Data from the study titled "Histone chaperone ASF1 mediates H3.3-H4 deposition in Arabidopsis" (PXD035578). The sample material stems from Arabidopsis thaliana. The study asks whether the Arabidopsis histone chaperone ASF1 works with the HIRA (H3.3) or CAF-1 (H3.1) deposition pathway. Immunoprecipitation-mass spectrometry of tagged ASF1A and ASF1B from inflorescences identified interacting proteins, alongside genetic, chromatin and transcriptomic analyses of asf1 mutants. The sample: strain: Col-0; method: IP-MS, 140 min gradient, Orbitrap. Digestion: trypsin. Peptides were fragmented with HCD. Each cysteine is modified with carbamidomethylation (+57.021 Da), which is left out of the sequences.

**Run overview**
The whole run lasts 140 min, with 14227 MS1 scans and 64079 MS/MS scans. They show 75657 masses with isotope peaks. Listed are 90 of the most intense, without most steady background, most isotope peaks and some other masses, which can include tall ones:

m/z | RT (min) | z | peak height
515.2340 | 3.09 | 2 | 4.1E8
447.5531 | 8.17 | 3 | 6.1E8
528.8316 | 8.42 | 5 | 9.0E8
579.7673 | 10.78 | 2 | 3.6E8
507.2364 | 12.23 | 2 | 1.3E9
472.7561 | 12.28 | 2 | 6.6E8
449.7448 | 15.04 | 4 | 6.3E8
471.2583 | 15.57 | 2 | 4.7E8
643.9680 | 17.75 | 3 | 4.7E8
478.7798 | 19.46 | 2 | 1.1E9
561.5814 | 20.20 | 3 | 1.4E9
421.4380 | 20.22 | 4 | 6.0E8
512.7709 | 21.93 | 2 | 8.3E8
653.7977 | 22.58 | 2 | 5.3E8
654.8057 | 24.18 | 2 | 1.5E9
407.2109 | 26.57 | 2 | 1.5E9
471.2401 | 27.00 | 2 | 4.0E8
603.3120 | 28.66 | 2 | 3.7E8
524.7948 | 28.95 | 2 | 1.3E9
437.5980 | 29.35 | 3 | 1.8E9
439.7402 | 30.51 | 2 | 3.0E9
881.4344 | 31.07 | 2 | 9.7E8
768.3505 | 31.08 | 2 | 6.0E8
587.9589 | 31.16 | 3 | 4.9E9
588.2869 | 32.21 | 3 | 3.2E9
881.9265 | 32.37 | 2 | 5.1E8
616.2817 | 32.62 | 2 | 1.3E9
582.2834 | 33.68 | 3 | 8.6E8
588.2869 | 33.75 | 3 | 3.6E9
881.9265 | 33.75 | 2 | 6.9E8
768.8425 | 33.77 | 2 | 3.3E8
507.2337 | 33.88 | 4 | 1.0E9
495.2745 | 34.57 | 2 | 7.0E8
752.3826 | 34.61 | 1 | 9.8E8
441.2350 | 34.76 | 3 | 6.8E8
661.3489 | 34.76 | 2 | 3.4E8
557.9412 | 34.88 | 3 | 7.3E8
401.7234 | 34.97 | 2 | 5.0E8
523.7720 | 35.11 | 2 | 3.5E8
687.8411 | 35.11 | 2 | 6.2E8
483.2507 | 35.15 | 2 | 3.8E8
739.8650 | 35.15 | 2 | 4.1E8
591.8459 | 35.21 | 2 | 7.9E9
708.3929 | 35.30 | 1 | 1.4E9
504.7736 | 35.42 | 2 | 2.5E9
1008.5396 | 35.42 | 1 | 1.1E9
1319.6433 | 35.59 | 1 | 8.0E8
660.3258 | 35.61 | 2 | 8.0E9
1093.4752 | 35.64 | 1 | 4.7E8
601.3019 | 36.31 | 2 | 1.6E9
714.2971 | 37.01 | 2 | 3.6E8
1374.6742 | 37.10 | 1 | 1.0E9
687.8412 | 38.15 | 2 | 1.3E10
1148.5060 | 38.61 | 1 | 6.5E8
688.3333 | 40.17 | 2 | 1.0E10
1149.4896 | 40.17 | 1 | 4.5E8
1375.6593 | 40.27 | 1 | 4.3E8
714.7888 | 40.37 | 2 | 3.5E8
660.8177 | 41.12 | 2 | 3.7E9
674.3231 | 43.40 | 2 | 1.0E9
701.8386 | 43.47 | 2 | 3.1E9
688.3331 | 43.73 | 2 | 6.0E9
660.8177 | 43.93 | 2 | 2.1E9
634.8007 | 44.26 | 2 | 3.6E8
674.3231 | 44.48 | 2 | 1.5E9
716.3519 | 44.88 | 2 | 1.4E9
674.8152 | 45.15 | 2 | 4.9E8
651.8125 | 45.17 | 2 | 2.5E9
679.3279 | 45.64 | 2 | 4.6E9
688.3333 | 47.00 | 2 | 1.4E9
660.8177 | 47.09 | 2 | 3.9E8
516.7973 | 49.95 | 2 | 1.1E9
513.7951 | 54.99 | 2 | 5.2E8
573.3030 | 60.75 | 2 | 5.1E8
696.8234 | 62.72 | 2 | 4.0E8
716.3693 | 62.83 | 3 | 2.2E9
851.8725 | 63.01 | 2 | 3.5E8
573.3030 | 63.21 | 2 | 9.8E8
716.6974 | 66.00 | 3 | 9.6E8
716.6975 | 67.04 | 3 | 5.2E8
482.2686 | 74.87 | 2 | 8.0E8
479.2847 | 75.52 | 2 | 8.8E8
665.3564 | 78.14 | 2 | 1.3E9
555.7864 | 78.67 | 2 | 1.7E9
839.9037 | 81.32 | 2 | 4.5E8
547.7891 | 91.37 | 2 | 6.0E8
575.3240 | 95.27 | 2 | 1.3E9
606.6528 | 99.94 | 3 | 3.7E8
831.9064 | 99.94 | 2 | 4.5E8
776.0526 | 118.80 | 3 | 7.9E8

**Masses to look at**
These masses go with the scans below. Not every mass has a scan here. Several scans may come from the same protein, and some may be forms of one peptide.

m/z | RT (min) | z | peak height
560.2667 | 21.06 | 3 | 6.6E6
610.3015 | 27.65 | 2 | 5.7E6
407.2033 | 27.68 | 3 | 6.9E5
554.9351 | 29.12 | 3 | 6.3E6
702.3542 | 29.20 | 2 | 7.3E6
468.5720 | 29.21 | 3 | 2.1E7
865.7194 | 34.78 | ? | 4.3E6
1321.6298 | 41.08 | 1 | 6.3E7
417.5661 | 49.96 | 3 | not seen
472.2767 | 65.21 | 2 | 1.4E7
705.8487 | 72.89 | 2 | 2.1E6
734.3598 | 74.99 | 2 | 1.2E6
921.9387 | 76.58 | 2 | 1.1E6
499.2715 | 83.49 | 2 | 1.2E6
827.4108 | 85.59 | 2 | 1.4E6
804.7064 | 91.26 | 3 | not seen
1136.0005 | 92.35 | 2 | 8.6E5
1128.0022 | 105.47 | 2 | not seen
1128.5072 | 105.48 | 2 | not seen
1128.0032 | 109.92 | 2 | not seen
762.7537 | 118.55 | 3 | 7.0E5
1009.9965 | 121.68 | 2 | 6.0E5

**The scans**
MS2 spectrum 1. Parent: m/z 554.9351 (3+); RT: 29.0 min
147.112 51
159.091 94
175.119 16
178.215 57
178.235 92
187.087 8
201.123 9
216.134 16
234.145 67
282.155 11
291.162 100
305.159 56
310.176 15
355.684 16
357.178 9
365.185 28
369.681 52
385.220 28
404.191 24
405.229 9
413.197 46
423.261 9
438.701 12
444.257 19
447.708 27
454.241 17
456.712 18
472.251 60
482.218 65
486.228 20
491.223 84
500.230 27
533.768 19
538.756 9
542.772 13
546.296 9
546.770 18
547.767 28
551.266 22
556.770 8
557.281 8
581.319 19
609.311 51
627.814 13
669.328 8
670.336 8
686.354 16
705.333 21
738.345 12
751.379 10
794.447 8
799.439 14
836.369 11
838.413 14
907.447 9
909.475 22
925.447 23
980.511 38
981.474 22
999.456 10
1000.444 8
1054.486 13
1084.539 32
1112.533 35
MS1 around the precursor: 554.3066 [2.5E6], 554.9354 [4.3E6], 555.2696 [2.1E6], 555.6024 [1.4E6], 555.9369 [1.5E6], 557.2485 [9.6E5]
Peak identities: imm(W) (159.091); b9-H2O++ (491.223); y2 (234.145); b4 (472.251); b5++ (305.159); b6++ (369.681); y1 (147.112); b5 (609.311); b7++ (413.197); b10 (1112.533); a10 (1084.539); y3 (365.185); b3 (385.220); b10-H2O++ (547.767); b8-H2O++ (447.708); b9++ (500.230); b7-H2O++ (404.191); y8 (925.447); y4 (551.266); a4 (444.257); a5 (581.319); b8++ (456.712); b4-H2O (454.241); y2-H2O (216.134); y7 (838.413); y9 (1054.486); b9 (999.456); y6 (751.379); SL internal (201.123); b10++ (556.770)
Putative peptide: RVESHESSSLWMSK - 0.99

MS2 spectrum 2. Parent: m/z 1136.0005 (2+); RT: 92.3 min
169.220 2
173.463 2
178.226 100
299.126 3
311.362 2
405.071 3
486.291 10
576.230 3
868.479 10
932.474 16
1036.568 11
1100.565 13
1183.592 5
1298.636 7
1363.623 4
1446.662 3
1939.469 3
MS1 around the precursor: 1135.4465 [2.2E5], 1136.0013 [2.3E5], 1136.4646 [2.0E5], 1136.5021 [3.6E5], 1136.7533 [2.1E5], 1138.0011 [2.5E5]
Peak identities: y8 (932.474); y10 (1100.565); y10-CH4SO (1036.568); y4 (486.291); y8-CH4SO (868.479); y12-CH4SO (1298.636); b6 (576.230)
Putative peptide: DTTGSNWFDM[Oxidation]PAPTM[Oxidation]TPELK - 0.60; else another sequence or form - 0.40

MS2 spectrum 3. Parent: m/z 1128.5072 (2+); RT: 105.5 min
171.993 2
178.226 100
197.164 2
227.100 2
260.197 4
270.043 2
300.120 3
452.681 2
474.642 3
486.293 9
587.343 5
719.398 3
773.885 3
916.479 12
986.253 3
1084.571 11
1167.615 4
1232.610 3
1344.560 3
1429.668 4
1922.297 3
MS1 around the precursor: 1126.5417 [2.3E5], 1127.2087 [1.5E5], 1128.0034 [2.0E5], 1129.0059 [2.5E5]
Peak identities: y8 (916.479); y10 (1084.571); y4 (486.293); y5 (587.343); y11-CH4SO (1167.615); y2 (260.197); b3-H2O (300.120)
Putative peptide: DTTGSNWFDM[Oxidation]PAPTMTPELK with an M+1 precursor - 0.75; else DTTGSNW[Oxidation]FDMPAPTMTPELK with an M+1 precursor - 0.15

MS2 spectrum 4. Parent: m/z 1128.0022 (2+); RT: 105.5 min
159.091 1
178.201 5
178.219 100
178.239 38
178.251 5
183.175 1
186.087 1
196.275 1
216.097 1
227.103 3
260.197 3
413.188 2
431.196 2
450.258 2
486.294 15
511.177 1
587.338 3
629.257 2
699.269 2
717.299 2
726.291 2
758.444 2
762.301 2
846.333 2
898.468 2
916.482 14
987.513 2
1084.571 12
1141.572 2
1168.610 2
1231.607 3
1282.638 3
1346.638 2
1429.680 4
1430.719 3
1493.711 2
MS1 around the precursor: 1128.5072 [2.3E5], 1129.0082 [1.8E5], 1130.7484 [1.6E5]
Peak identities: y4 (486.294); y8 (916.482); y10 (1084.571); y2 (260.197); y5 (587.338); y12-CH4SO (1282.638); y11 (1231.607); PTMT internal (431.196); y9 (987.513); y13 (1493.711); b7 (762.301); y8-H2O (898.468); y12 (1346.638); M[Oxidation]PAP internal (413.188); imm(W) (159.091)
Putative peptide: DTTGSNWFDM[Oxidation]PAPTMTPELK - 0.90

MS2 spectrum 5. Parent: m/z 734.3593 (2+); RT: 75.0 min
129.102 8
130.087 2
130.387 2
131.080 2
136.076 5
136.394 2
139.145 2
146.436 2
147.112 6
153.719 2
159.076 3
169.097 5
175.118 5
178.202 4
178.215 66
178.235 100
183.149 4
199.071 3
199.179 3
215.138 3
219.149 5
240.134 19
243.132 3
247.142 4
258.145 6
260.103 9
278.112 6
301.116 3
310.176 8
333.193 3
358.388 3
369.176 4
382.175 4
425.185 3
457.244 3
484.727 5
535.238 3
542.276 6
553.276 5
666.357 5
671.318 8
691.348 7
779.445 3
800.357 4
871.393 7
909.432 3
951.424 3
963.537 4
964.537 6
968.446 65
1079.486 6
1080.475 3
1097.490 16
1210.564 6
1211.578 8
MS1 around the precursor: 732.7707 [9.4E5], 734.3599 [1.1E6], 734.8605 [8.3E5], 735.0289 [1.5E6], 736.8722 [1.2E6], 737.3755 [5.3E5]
Peak identities: y8 (968.446); b3-H2O (240.134); y9 (1097.490); y10 13C (1211.578); y5 (671.318); y7 (871.393); y10 (1210.564); y4 (542.276); y9-H2O (1079.486); b3 (258.145); y1 (175.118); imm(Y) (136.076); y8++ (484.727); y6 (800.357); b2 (159.076); y8-NH3 (951.424); a2 (131.080)
Putative peptide: GTVIEPAEEFYGR - 0.99

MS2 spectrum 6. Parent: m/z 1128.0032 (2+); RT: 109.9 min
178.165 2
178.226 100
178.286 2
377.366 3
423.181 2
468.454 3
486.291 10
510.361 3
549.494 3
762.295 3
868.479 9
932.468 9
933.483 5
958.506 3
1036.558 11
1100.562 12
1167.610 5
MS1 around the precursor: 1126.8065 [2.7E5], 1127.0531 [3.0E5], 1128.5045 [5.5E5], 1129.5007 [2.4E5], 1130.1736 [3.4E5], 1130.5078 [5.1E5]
Peak identities: y10 (1100.562); y4 (486.291); y8 (932.468); y8-CH4SO (868.479); y11-CH4SO (1167.610); b7 (762.295)
Putative peptide: DTTGSNWFDMPAPTM[Oxidation]TPELK - 0.60; else another sequence or form - 0.40

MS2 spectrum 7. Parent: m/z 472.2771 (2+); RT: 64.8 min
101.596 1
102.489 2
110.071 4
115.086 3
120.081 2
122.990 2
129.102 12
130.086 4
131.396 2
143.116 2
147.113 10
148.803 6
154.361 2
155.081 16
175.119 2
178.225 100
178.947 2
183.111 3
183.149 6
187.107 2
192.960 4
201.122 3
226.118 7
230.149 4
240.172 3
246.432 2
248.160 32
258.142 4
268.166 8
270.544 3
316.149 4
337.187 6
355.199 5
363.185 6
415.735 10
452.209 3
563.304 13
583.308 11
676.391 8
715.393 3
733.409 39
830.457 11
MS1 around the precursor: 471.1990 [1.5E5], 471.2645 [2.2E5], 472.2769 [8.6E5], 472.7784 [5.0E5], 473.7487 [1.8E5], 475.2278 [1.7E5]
Peak identities: y7 (733.409); y2 (248.160); PG internal (155.081); y5 (563.304); y1-H2O (129.102); y8 (830.457); PGLSLD internal (583.308); y8++ (415.735); y1 (147.113); y6 (676.391); b3 (268.166); y3 (363.185); a2 (183.149); PGLS internal (355.199); y2-H2O (230.149); y1-NH3 (130.086); SLD internal (316.149); a3 (240.172); LS internal (201.122); y7-H2O (715.393); LS-H2O internal (183.111)
Putative peptide: LPGLSLDTK - 0.99

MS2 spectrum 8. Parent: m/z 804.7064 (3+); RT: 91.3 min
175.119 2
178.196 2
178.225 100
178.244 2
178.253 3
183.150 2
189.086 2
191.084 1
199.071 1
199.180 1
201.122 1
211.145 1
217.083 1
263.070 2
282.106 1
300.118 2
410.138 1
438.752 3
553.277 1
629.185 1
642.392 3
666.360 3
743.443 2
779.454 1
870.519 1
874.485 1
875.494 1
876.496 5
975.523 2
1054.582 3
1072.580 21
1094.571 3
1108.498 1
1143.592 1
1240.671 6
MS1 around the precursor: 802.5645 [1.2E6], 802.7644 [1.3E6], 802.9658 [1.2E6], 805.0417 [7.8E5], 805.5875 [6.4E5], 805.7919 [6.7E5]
Peak identities: y9 (1072.580); y11 (1240.671); y9-H2O (1054.582); y5 (642.392); y6 (743.443); a2 (189.086); b3-H2O (300.118); y8 (975.523); y1 (175.119); b2-H2O (199.071); FDM[Oxidation] internal (410.138); y7 13C (875.494); y7 (874.485); b2 (217.083)
Putative peptide: DTTGSNWFDM[Oxidation]PAPTMTPELKR with an M+1 precursor - 0.70; else DTTGSNW[Oxidation]FDMPAPTMTPELKR with an M+1 precursor - 0.15

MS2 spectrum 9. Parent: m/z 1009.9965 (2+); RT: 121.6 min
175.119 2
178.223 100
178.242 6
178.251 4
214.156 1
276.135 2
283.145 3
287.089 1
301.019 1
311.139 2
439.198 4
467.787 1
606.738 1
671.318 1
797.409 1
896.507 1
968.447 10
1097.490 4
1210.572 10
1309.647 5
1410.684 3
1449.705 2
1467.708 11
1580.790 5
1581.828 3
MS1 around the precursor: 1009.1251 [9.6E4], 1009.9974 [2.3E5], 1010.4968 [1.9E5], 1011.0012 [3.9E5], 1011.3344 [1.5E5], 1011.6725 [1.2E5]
Compared with scan 5, the neutral mass is about 551.27 Da heavier. Shared peaks include that scan's y1, y5, y8, y9 and y10.
Peak identities: y13 (1467.708); y10 (1210.572); y8 (968.447); y11 (1309.647); y14 (1580.790); b3 (439.198); y9 (1097.490); a2 (283.145); y12 (1410.684); b2 (311.139); y13-H2O (1449.705); y1 (175.119); y5 (671.318)
Putative peptide: YFQIGTVIEPAEEFYGR - 0.99

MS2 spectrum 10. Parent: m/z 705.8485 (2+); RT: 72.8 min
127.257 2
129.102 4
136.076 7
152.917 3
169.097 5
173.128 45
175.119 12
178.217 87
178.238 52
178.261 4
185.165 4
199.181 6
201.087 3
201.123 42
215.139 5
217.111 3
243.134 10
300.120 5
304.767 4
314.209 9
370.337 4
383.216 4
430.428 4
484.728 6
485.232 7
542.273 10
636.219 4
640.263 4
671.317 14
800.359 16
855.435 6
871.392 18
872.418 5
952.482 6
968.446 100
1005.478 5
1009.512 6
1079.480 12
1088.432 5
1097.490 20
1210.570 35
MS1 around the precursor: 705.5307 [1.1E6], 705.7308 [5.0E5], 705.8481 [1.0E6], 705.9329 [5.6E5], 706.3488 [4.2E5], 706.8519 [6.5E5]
Compared with scan 5, the neutral mass is about 57.02 Da lighter. Recurring here: that scan's y4, y5, y6, y7, y8, y8++, y9 and y10. Shifted by that mass: scan 5's b3 to 201.123 (b2 here).
Peak identities: y8 (968.446); a2 (173.128); b2 (201.123); y10 (1210.570); y9 (1097.490); y7 (871.392); y6 (800.359); y5 (671.317); y1 (175.119); y9-H2O (1079.480); IE internal (243.134); y4 (542.273); b3 (314.209); y8++ 13C (485.232); imm(Y) (136.076); y8++ (484.728); IE-CO internal (215.139); PA internal (169.097); AE internal (201.087)
Putative peptide: TVIEPAEEFYGR - 0.99

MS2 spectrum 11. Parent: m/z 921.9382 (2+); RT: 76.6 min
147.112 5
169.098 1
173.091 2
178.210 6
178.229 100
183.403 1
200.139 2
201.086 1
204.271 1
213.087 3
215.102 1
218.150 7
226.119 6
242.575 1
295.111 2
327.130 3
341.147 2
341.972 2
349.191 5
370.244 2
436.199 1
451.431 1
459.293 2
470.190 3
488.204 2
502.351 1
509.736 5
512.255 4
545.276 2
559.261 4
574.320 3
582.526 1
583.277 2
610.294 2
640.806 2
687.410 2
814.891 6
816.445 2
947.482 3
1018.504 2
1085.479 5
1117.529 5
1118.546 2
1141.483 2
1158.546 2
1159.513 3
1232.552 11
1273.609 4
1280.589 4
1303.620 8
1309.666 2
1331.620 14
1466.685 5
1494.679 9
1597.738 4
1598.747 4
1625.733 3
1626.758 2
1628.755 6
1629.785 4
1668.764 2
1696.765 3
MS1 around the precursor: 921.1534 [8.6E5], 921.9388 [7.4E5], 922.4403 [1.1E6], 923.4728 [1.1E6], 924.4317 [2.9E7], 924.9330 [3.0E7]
Peak identities: b13 (1331.620); b12 (1232.552); b14 (1494.679); a13 (1303.620); y2 (218.150); PGA internal (226.119); y15++ (814.891); y15 (1628.755); y3 (349.191); a14 (1466.685); b11 (1085.479); y1 (147.112); a15 13C (1598.747); y4 (512.255); a15 (1597.738); b15 (1625.733); b16 (1696.765); y9 (1158.546); a16 (1668.764); y2-H2O (200.139); b2 (215.102)
Putative peptide: [Acetyl]-ATPGASSARDEFVYMAK - 0.99
Likely co-fragmented peptide: ETQELAKDEDMAEPDNMEIDAQIK, 3+, precursor 921.75. Ions: y4 (459.293); y5 (574.320); y7 (816.445); y8 (947.482); b10 (1159.513); y11 (1273.609)

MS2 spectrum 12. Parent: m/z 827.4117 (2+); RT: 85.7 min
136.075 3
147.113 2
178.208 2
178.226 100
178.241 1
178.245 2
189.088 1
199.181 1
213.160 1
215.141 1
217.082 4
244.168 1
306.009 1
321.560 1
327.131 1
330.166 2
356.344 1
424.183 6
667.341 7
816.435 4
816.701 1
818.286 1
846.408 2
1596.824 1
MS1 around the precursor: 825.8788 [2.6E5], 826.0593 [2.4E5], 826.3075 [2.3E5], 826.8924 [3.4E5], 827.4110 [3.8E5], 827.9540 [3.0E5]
Peak identities: y6 (667.341); b2 (217.082); b3 (330.166); y1 (147.113); a2 (189.088); y2 (244.168)
Putative peptide: SELVDGLCLPPNDPK - 0.85; else another sequence or form - 0.15

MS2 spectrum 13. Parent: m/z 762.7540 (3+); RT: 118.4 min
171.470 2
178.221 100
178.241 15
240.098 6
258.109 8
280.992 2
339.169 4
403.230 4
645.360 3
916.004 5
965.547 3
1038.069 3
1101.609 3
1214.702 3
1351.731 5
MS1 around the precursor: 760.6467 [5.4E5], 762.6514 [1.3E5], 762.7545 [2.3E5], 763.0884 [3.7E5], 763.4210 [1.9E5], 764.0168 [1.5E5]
Peak identities: b2 (258.109); b2-H2O (240.098); y17++ (916.004); y12 (1351.731); y4 (403.230); b3-H2O (339.169); y18++ (965.547); y11 (1214.702); y10 (1101.609); y6 (645.360)
Putative peptide: EQVVAGTLHHLTLEILEAGQK - 0.90

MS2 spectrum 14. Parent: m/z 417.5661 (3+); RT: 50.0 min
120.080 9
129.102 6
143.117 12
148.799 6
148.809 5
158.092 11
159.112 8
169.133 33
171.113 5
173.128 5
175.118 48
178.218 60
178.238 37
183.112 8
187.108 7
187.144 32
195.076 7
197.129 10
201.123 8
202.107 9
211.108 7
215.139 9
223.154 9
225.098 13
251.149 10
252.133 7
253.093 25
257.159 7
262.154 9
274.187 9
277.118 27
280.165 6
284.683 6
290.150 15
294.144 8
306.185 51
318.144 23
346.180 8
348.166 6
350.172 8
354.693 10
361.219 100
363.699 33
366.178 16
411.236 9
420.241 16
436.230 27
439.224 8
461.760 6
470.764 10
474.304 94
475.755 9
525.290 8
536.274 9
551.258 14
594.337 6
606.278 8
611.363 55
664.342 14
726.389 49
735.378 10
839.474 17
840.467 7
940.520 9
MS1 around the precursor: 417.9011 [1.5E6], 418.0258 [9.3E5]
Peak identities: y3 (361.219); y4 (474.304); y5 (611.363); y5++ (306.185); y6 (726.389); y1 (175.118); y6++ (363.699); PV-CO internal (169.133); TL-CO internal (187.144); DH internal (253.093); y7 (839.474); LDH internal (366.178); y7++ (420.241); DH-CO internal (225.098); y1-NH3 (158.092); y8++ (470.764); HL internal (251.149); y6-H2O++ (354.693); PV internal (197.129); y8 (940.520); y2 (274.187); HL-CO internal (223.154); y7-H2O++ (411.236); TL internal (215.139); VT internal (201.123); SV-CO internal (159.112); VT-H2O internal (183.112); b3-NH3 (294.144); b2-NH3 (195.076); SV internal (187.108); y2-NH3 (257.159); y8-H2O++ (461.760); y5-NH3 (594.337); VT-CO internal (173.128)
Putative peptide: NPVTLDHLSVR - 0.99

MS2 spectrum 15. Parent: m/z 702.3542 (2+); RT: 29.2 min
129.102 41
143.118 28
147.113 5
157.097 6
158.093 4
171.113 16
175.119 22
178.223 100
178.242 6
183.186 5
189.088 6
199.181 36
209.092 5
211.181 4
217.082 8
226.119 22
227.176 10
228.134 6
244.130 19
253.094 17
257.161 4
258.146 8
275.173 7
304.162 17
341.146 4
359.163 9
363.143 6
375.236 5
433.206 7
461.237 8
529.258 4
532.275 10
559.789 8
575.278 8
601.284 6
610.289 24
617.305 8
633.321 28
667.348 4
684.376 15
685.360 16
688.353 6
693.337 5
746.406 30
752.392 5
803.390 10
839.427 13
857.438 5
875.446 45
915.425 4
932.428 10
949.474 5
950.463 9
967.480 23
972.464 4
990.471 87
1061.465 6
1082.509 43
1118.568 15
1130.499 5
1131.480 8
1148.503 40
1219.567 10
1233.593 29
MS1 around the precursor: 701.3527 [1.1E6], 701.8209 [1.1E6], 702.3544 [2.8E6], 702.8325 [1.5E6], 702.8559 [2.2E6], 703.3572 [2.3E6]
Peak identities: y8 (990.471); y7 (875.446); y6 (746.406); y10 (1233.593); a2 (143.118); y5 (633.321); y1 (175.119); y2 (304.162); b2 (171.113); y9 (1118.568); y4 (532.275); y10++ (617.305); y9++ (559.789); a3 (258.146); y3 (433.206); y7-H2O (857.438); b5 (529.258); y8-H2O (972.464); y1-NH3 (158.093)
Putative peptide: AVDKDELTVEER - 0.99
Likely co-fragmented peptide: SPHDQSTFEISR, 2+, precursor 702.33. Ions: y3 (375.236); y6 (752.392); y7 (839.427); y8 (967.480); y9 (1082.509); y10 (1219.567)

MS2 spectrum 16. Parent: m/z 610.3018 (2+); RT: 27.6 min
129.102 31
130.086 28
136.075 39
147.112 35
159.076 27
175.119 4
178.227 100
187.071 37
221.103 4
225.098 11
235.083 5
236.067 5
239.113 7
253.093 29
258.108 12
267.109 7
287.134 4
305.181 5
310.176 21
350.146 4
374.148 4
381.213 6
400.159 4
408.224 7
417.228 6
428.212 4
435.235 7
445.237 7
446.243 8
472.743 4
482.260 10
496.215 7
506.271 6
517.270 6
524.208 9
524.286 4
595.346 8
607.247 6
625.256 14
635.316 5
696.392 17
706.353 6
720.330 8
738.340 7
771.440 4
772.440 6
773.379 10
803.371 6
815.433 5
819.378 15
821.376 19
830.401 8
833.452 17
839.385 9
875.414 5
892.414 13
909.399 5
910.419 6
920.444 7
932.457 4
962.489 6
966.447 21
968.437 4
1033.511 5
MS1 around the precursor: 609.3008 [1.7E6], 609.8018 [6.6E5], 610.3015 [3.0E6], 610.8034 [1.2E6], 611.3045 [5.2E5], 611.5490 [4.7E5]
Peak identities: imm(Y) (136.075); b2 (187.071); y1 (147.112); y1-H2O (129.102); y1-NH3 (130.086); a2 (159.076); y2 (310.176); b8-H2O (821.376); y7 (833.452); y6 (696.392); b6 (625.256); b9-H2O (892.414); b3 (258.108); y4 (482.260); b8 (839.385); b5 (524.208); b7-H2O (720.330); y5 (595.346); HT internal (239.113); b7 (738.340); y7-H2O++ (408.224); EH internal (267.109); a5 (496.215); y7++ (417.228); y9++ (517.270); b6-H2O (607.247); y8 (962.489); b9 (910.419); y3 (381.213); y7-H2O (815.433); y8-H2O++ (472.743); HT-H2O internal (221.103)
Putative peptide: DAAEHTLTAYK - 0.99

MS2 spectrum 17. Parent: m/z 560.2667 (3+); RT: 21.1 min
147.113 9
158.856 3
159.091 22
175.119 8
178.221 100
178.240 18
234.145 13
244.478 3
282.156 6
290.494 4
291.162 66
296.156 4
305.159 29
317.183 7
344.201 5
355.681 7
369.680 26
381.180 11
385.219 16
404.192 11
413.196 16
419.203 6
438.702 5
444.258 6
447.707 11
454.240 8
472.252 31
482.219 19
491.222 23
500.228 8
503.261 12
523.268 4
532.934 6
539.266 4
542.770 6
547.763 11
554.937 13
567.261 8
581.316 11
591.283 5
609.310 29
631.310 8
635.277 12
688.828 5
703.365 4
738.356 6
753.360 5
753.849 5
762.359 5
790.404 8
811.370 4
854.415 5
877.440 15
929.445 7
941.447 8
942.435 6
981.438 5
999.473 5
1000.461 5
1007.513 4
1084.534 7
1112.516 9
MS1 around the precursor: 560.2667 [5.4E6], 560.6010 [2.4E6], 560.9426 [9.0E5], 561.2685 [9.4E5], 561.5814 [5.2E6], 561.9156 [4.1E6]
Compared with scan 1, this peptide measures about 15.99 Da heavier. Recurring here: that scan's b4, b5, b5++, b6++, b7++, b9++, y1 and y2. Shifted by that mass: that scan's y3 to 381.180, y4 to 567.261, y7 to 854.415, y8 to 941.447.
Peak identities: b4 (472.252); b5++ (305.159); b5 (609.310); b6++ (369.680); b9-H2O++ (491.222); imm(W) (159.091); b3 (385.219); b7++ (413.196); y8-CH4SO (877.440); y2 (234.145); y4-CH4SO (503.261); y3 (381.180); b8-H2O++ (447.707); b10-H2O++ (547.763); b7-H2O++ (404.192); a5 (581.316); y1 (147.113); y4 (567.261); y8 (941.447); b4-H2O (454.240); b9++ (500.228); y3-CH4SO (317.183); b6 (738.356); a4 (444.258); y7 (854.415); b9-H2O (981.438); b5-H2O++ (296.156)
Putative peptide: RVESHESSSLWM[Oxidation]SK - 0.99

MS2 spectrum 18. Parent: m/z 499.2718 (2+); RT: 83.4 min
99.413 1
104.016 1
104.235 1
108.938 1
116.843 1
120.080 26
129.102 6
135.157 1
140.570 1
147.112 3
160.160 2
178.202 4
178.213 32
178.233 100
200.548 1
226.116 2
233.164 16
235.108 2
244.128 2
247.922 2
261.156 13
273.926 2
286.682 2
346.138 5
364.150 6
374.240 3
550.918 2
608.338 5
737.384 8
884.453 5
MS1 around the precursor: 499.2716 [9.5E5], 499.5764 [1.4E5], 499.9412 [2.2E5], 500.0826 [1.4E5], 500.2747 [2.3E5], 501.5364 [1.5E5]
Peak identities: imm(F) (120.080); a2 (233.164); b2 (261.156); b6 (737.384); y1-H2O (129.102); FES internal (364.150); FES-H2O internal (346.138); y5 (608.338); y7 (884.453); y3 (374.240); y1 (147.112); y2-NH3 (244.128)
Putative peptide: LFESFLNK - 0.95

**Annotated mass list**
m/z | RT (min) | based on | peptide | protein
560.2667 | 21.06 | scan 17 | RVESHESSSLWM[Oxidation]SK | Fcf2 pre-rRNA processing protein (F4KCY1)
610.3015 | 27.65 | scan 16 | DAAEHTLTAYK | GRF1 (or a close relative)
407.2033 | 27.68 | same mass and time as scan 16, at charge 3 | DAAEHTLTAYK | GRF1 (or a close relative)
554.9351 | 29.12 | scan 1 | RVESHESSSLWMSK | Fcf2 pre-rRNA processing protein (F4KCY1)
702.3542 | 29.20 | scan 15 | AVDKDELTVEER | GRF1 (or a close relative)
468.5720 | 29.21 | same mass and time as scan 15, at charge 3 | AVDKDELTVEER | GRF1 (or a close relative)
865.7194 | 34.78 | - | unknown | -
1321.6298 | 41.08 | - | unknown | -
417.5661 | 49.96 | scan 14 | NPVTLDHLSVR | SMD1B
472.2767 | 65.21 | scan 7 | LPGLSLDTK | Fcf2 pre-rRNA processing protein (F4KCY1)
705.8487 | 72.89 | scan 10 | TVIEPAEEFYGR | Fcf2 pre-rRNA processing protein (F4KCY1)
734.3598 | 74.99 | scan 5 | GTVIEPAEEFYGR | Fcf2 pre-rRNA processing protein (F4KCY1)
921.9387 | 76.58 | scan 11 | [Acetyl]-ATPGASSARDEFVYMAK | GRF1
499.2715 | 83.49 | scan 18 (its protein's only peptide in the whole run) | LFESFLNK | ENP1 (rests on one peptide)
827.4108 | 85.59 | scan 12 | SELVDGLCLPPNDPK | Fcf2 pre-rRNA processing protein (F4KCY1)
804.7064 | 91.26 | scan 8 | DTTGSNWFDM[Oxidation]PAPTMTPELKR with an M+1 precursor (site uncertain) | Fcf2 pre-rRNA processing protein (F4KCY1)
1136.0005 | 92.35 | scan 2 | DTTGSNWFDM[Oxidation]PAPTM[Oxidation]TPELK (uncertain) | Fcf2 pre-rRNA processing protein (F4KCY1), if the peptide is right
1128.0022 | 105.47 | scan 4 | DTTGSNWFDM[Oxidation]PAPTMTPELK | Fcf2 pre-rRNA processing protein (F4KCY1)
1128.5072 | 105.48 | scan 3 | DTTGSNWFDM[Oxidation]PAPTMTPELK with an M+1 precursor (site uncertain) | Fcf2 pre-rRNA processing protein (F4KCY1)
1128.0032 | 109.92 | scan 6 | DTTGSNWFDMPAPTM[Oxidation]TPELK (uncertain) | Fcf2 pre-rRNA processing protein (F4KCY1), if the peptide is right
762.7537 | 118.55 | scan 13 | EQVVAGTLHHLTLEILEAGQK | CYS6
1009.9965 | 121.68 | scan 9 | YFQIGTVIEPAEEFYGR | Fcf2 pre-rRNA processing protein (F4KCY1)

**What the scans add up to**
- Scans 1, 3, 4, 5, 7, 8, 9, 10, 12 and 17: 8 peptides of Fcf2 pre-rRNA processing protein (At5g30495, F4KCY1). These scans cover residues 16-24, 32-60, 72-92 and 122-138 of its 196 residues. Scans 2 and 6 may belong here too.
- Scans 11, 15 and 16: 3 peptides of 14-3-3-like protein GF14 chi (GRF1, P42643). These scans cover residues 2-18, 39-50 and 151-161 of its 267 residues. 2 of the peptides could also come from a close relative.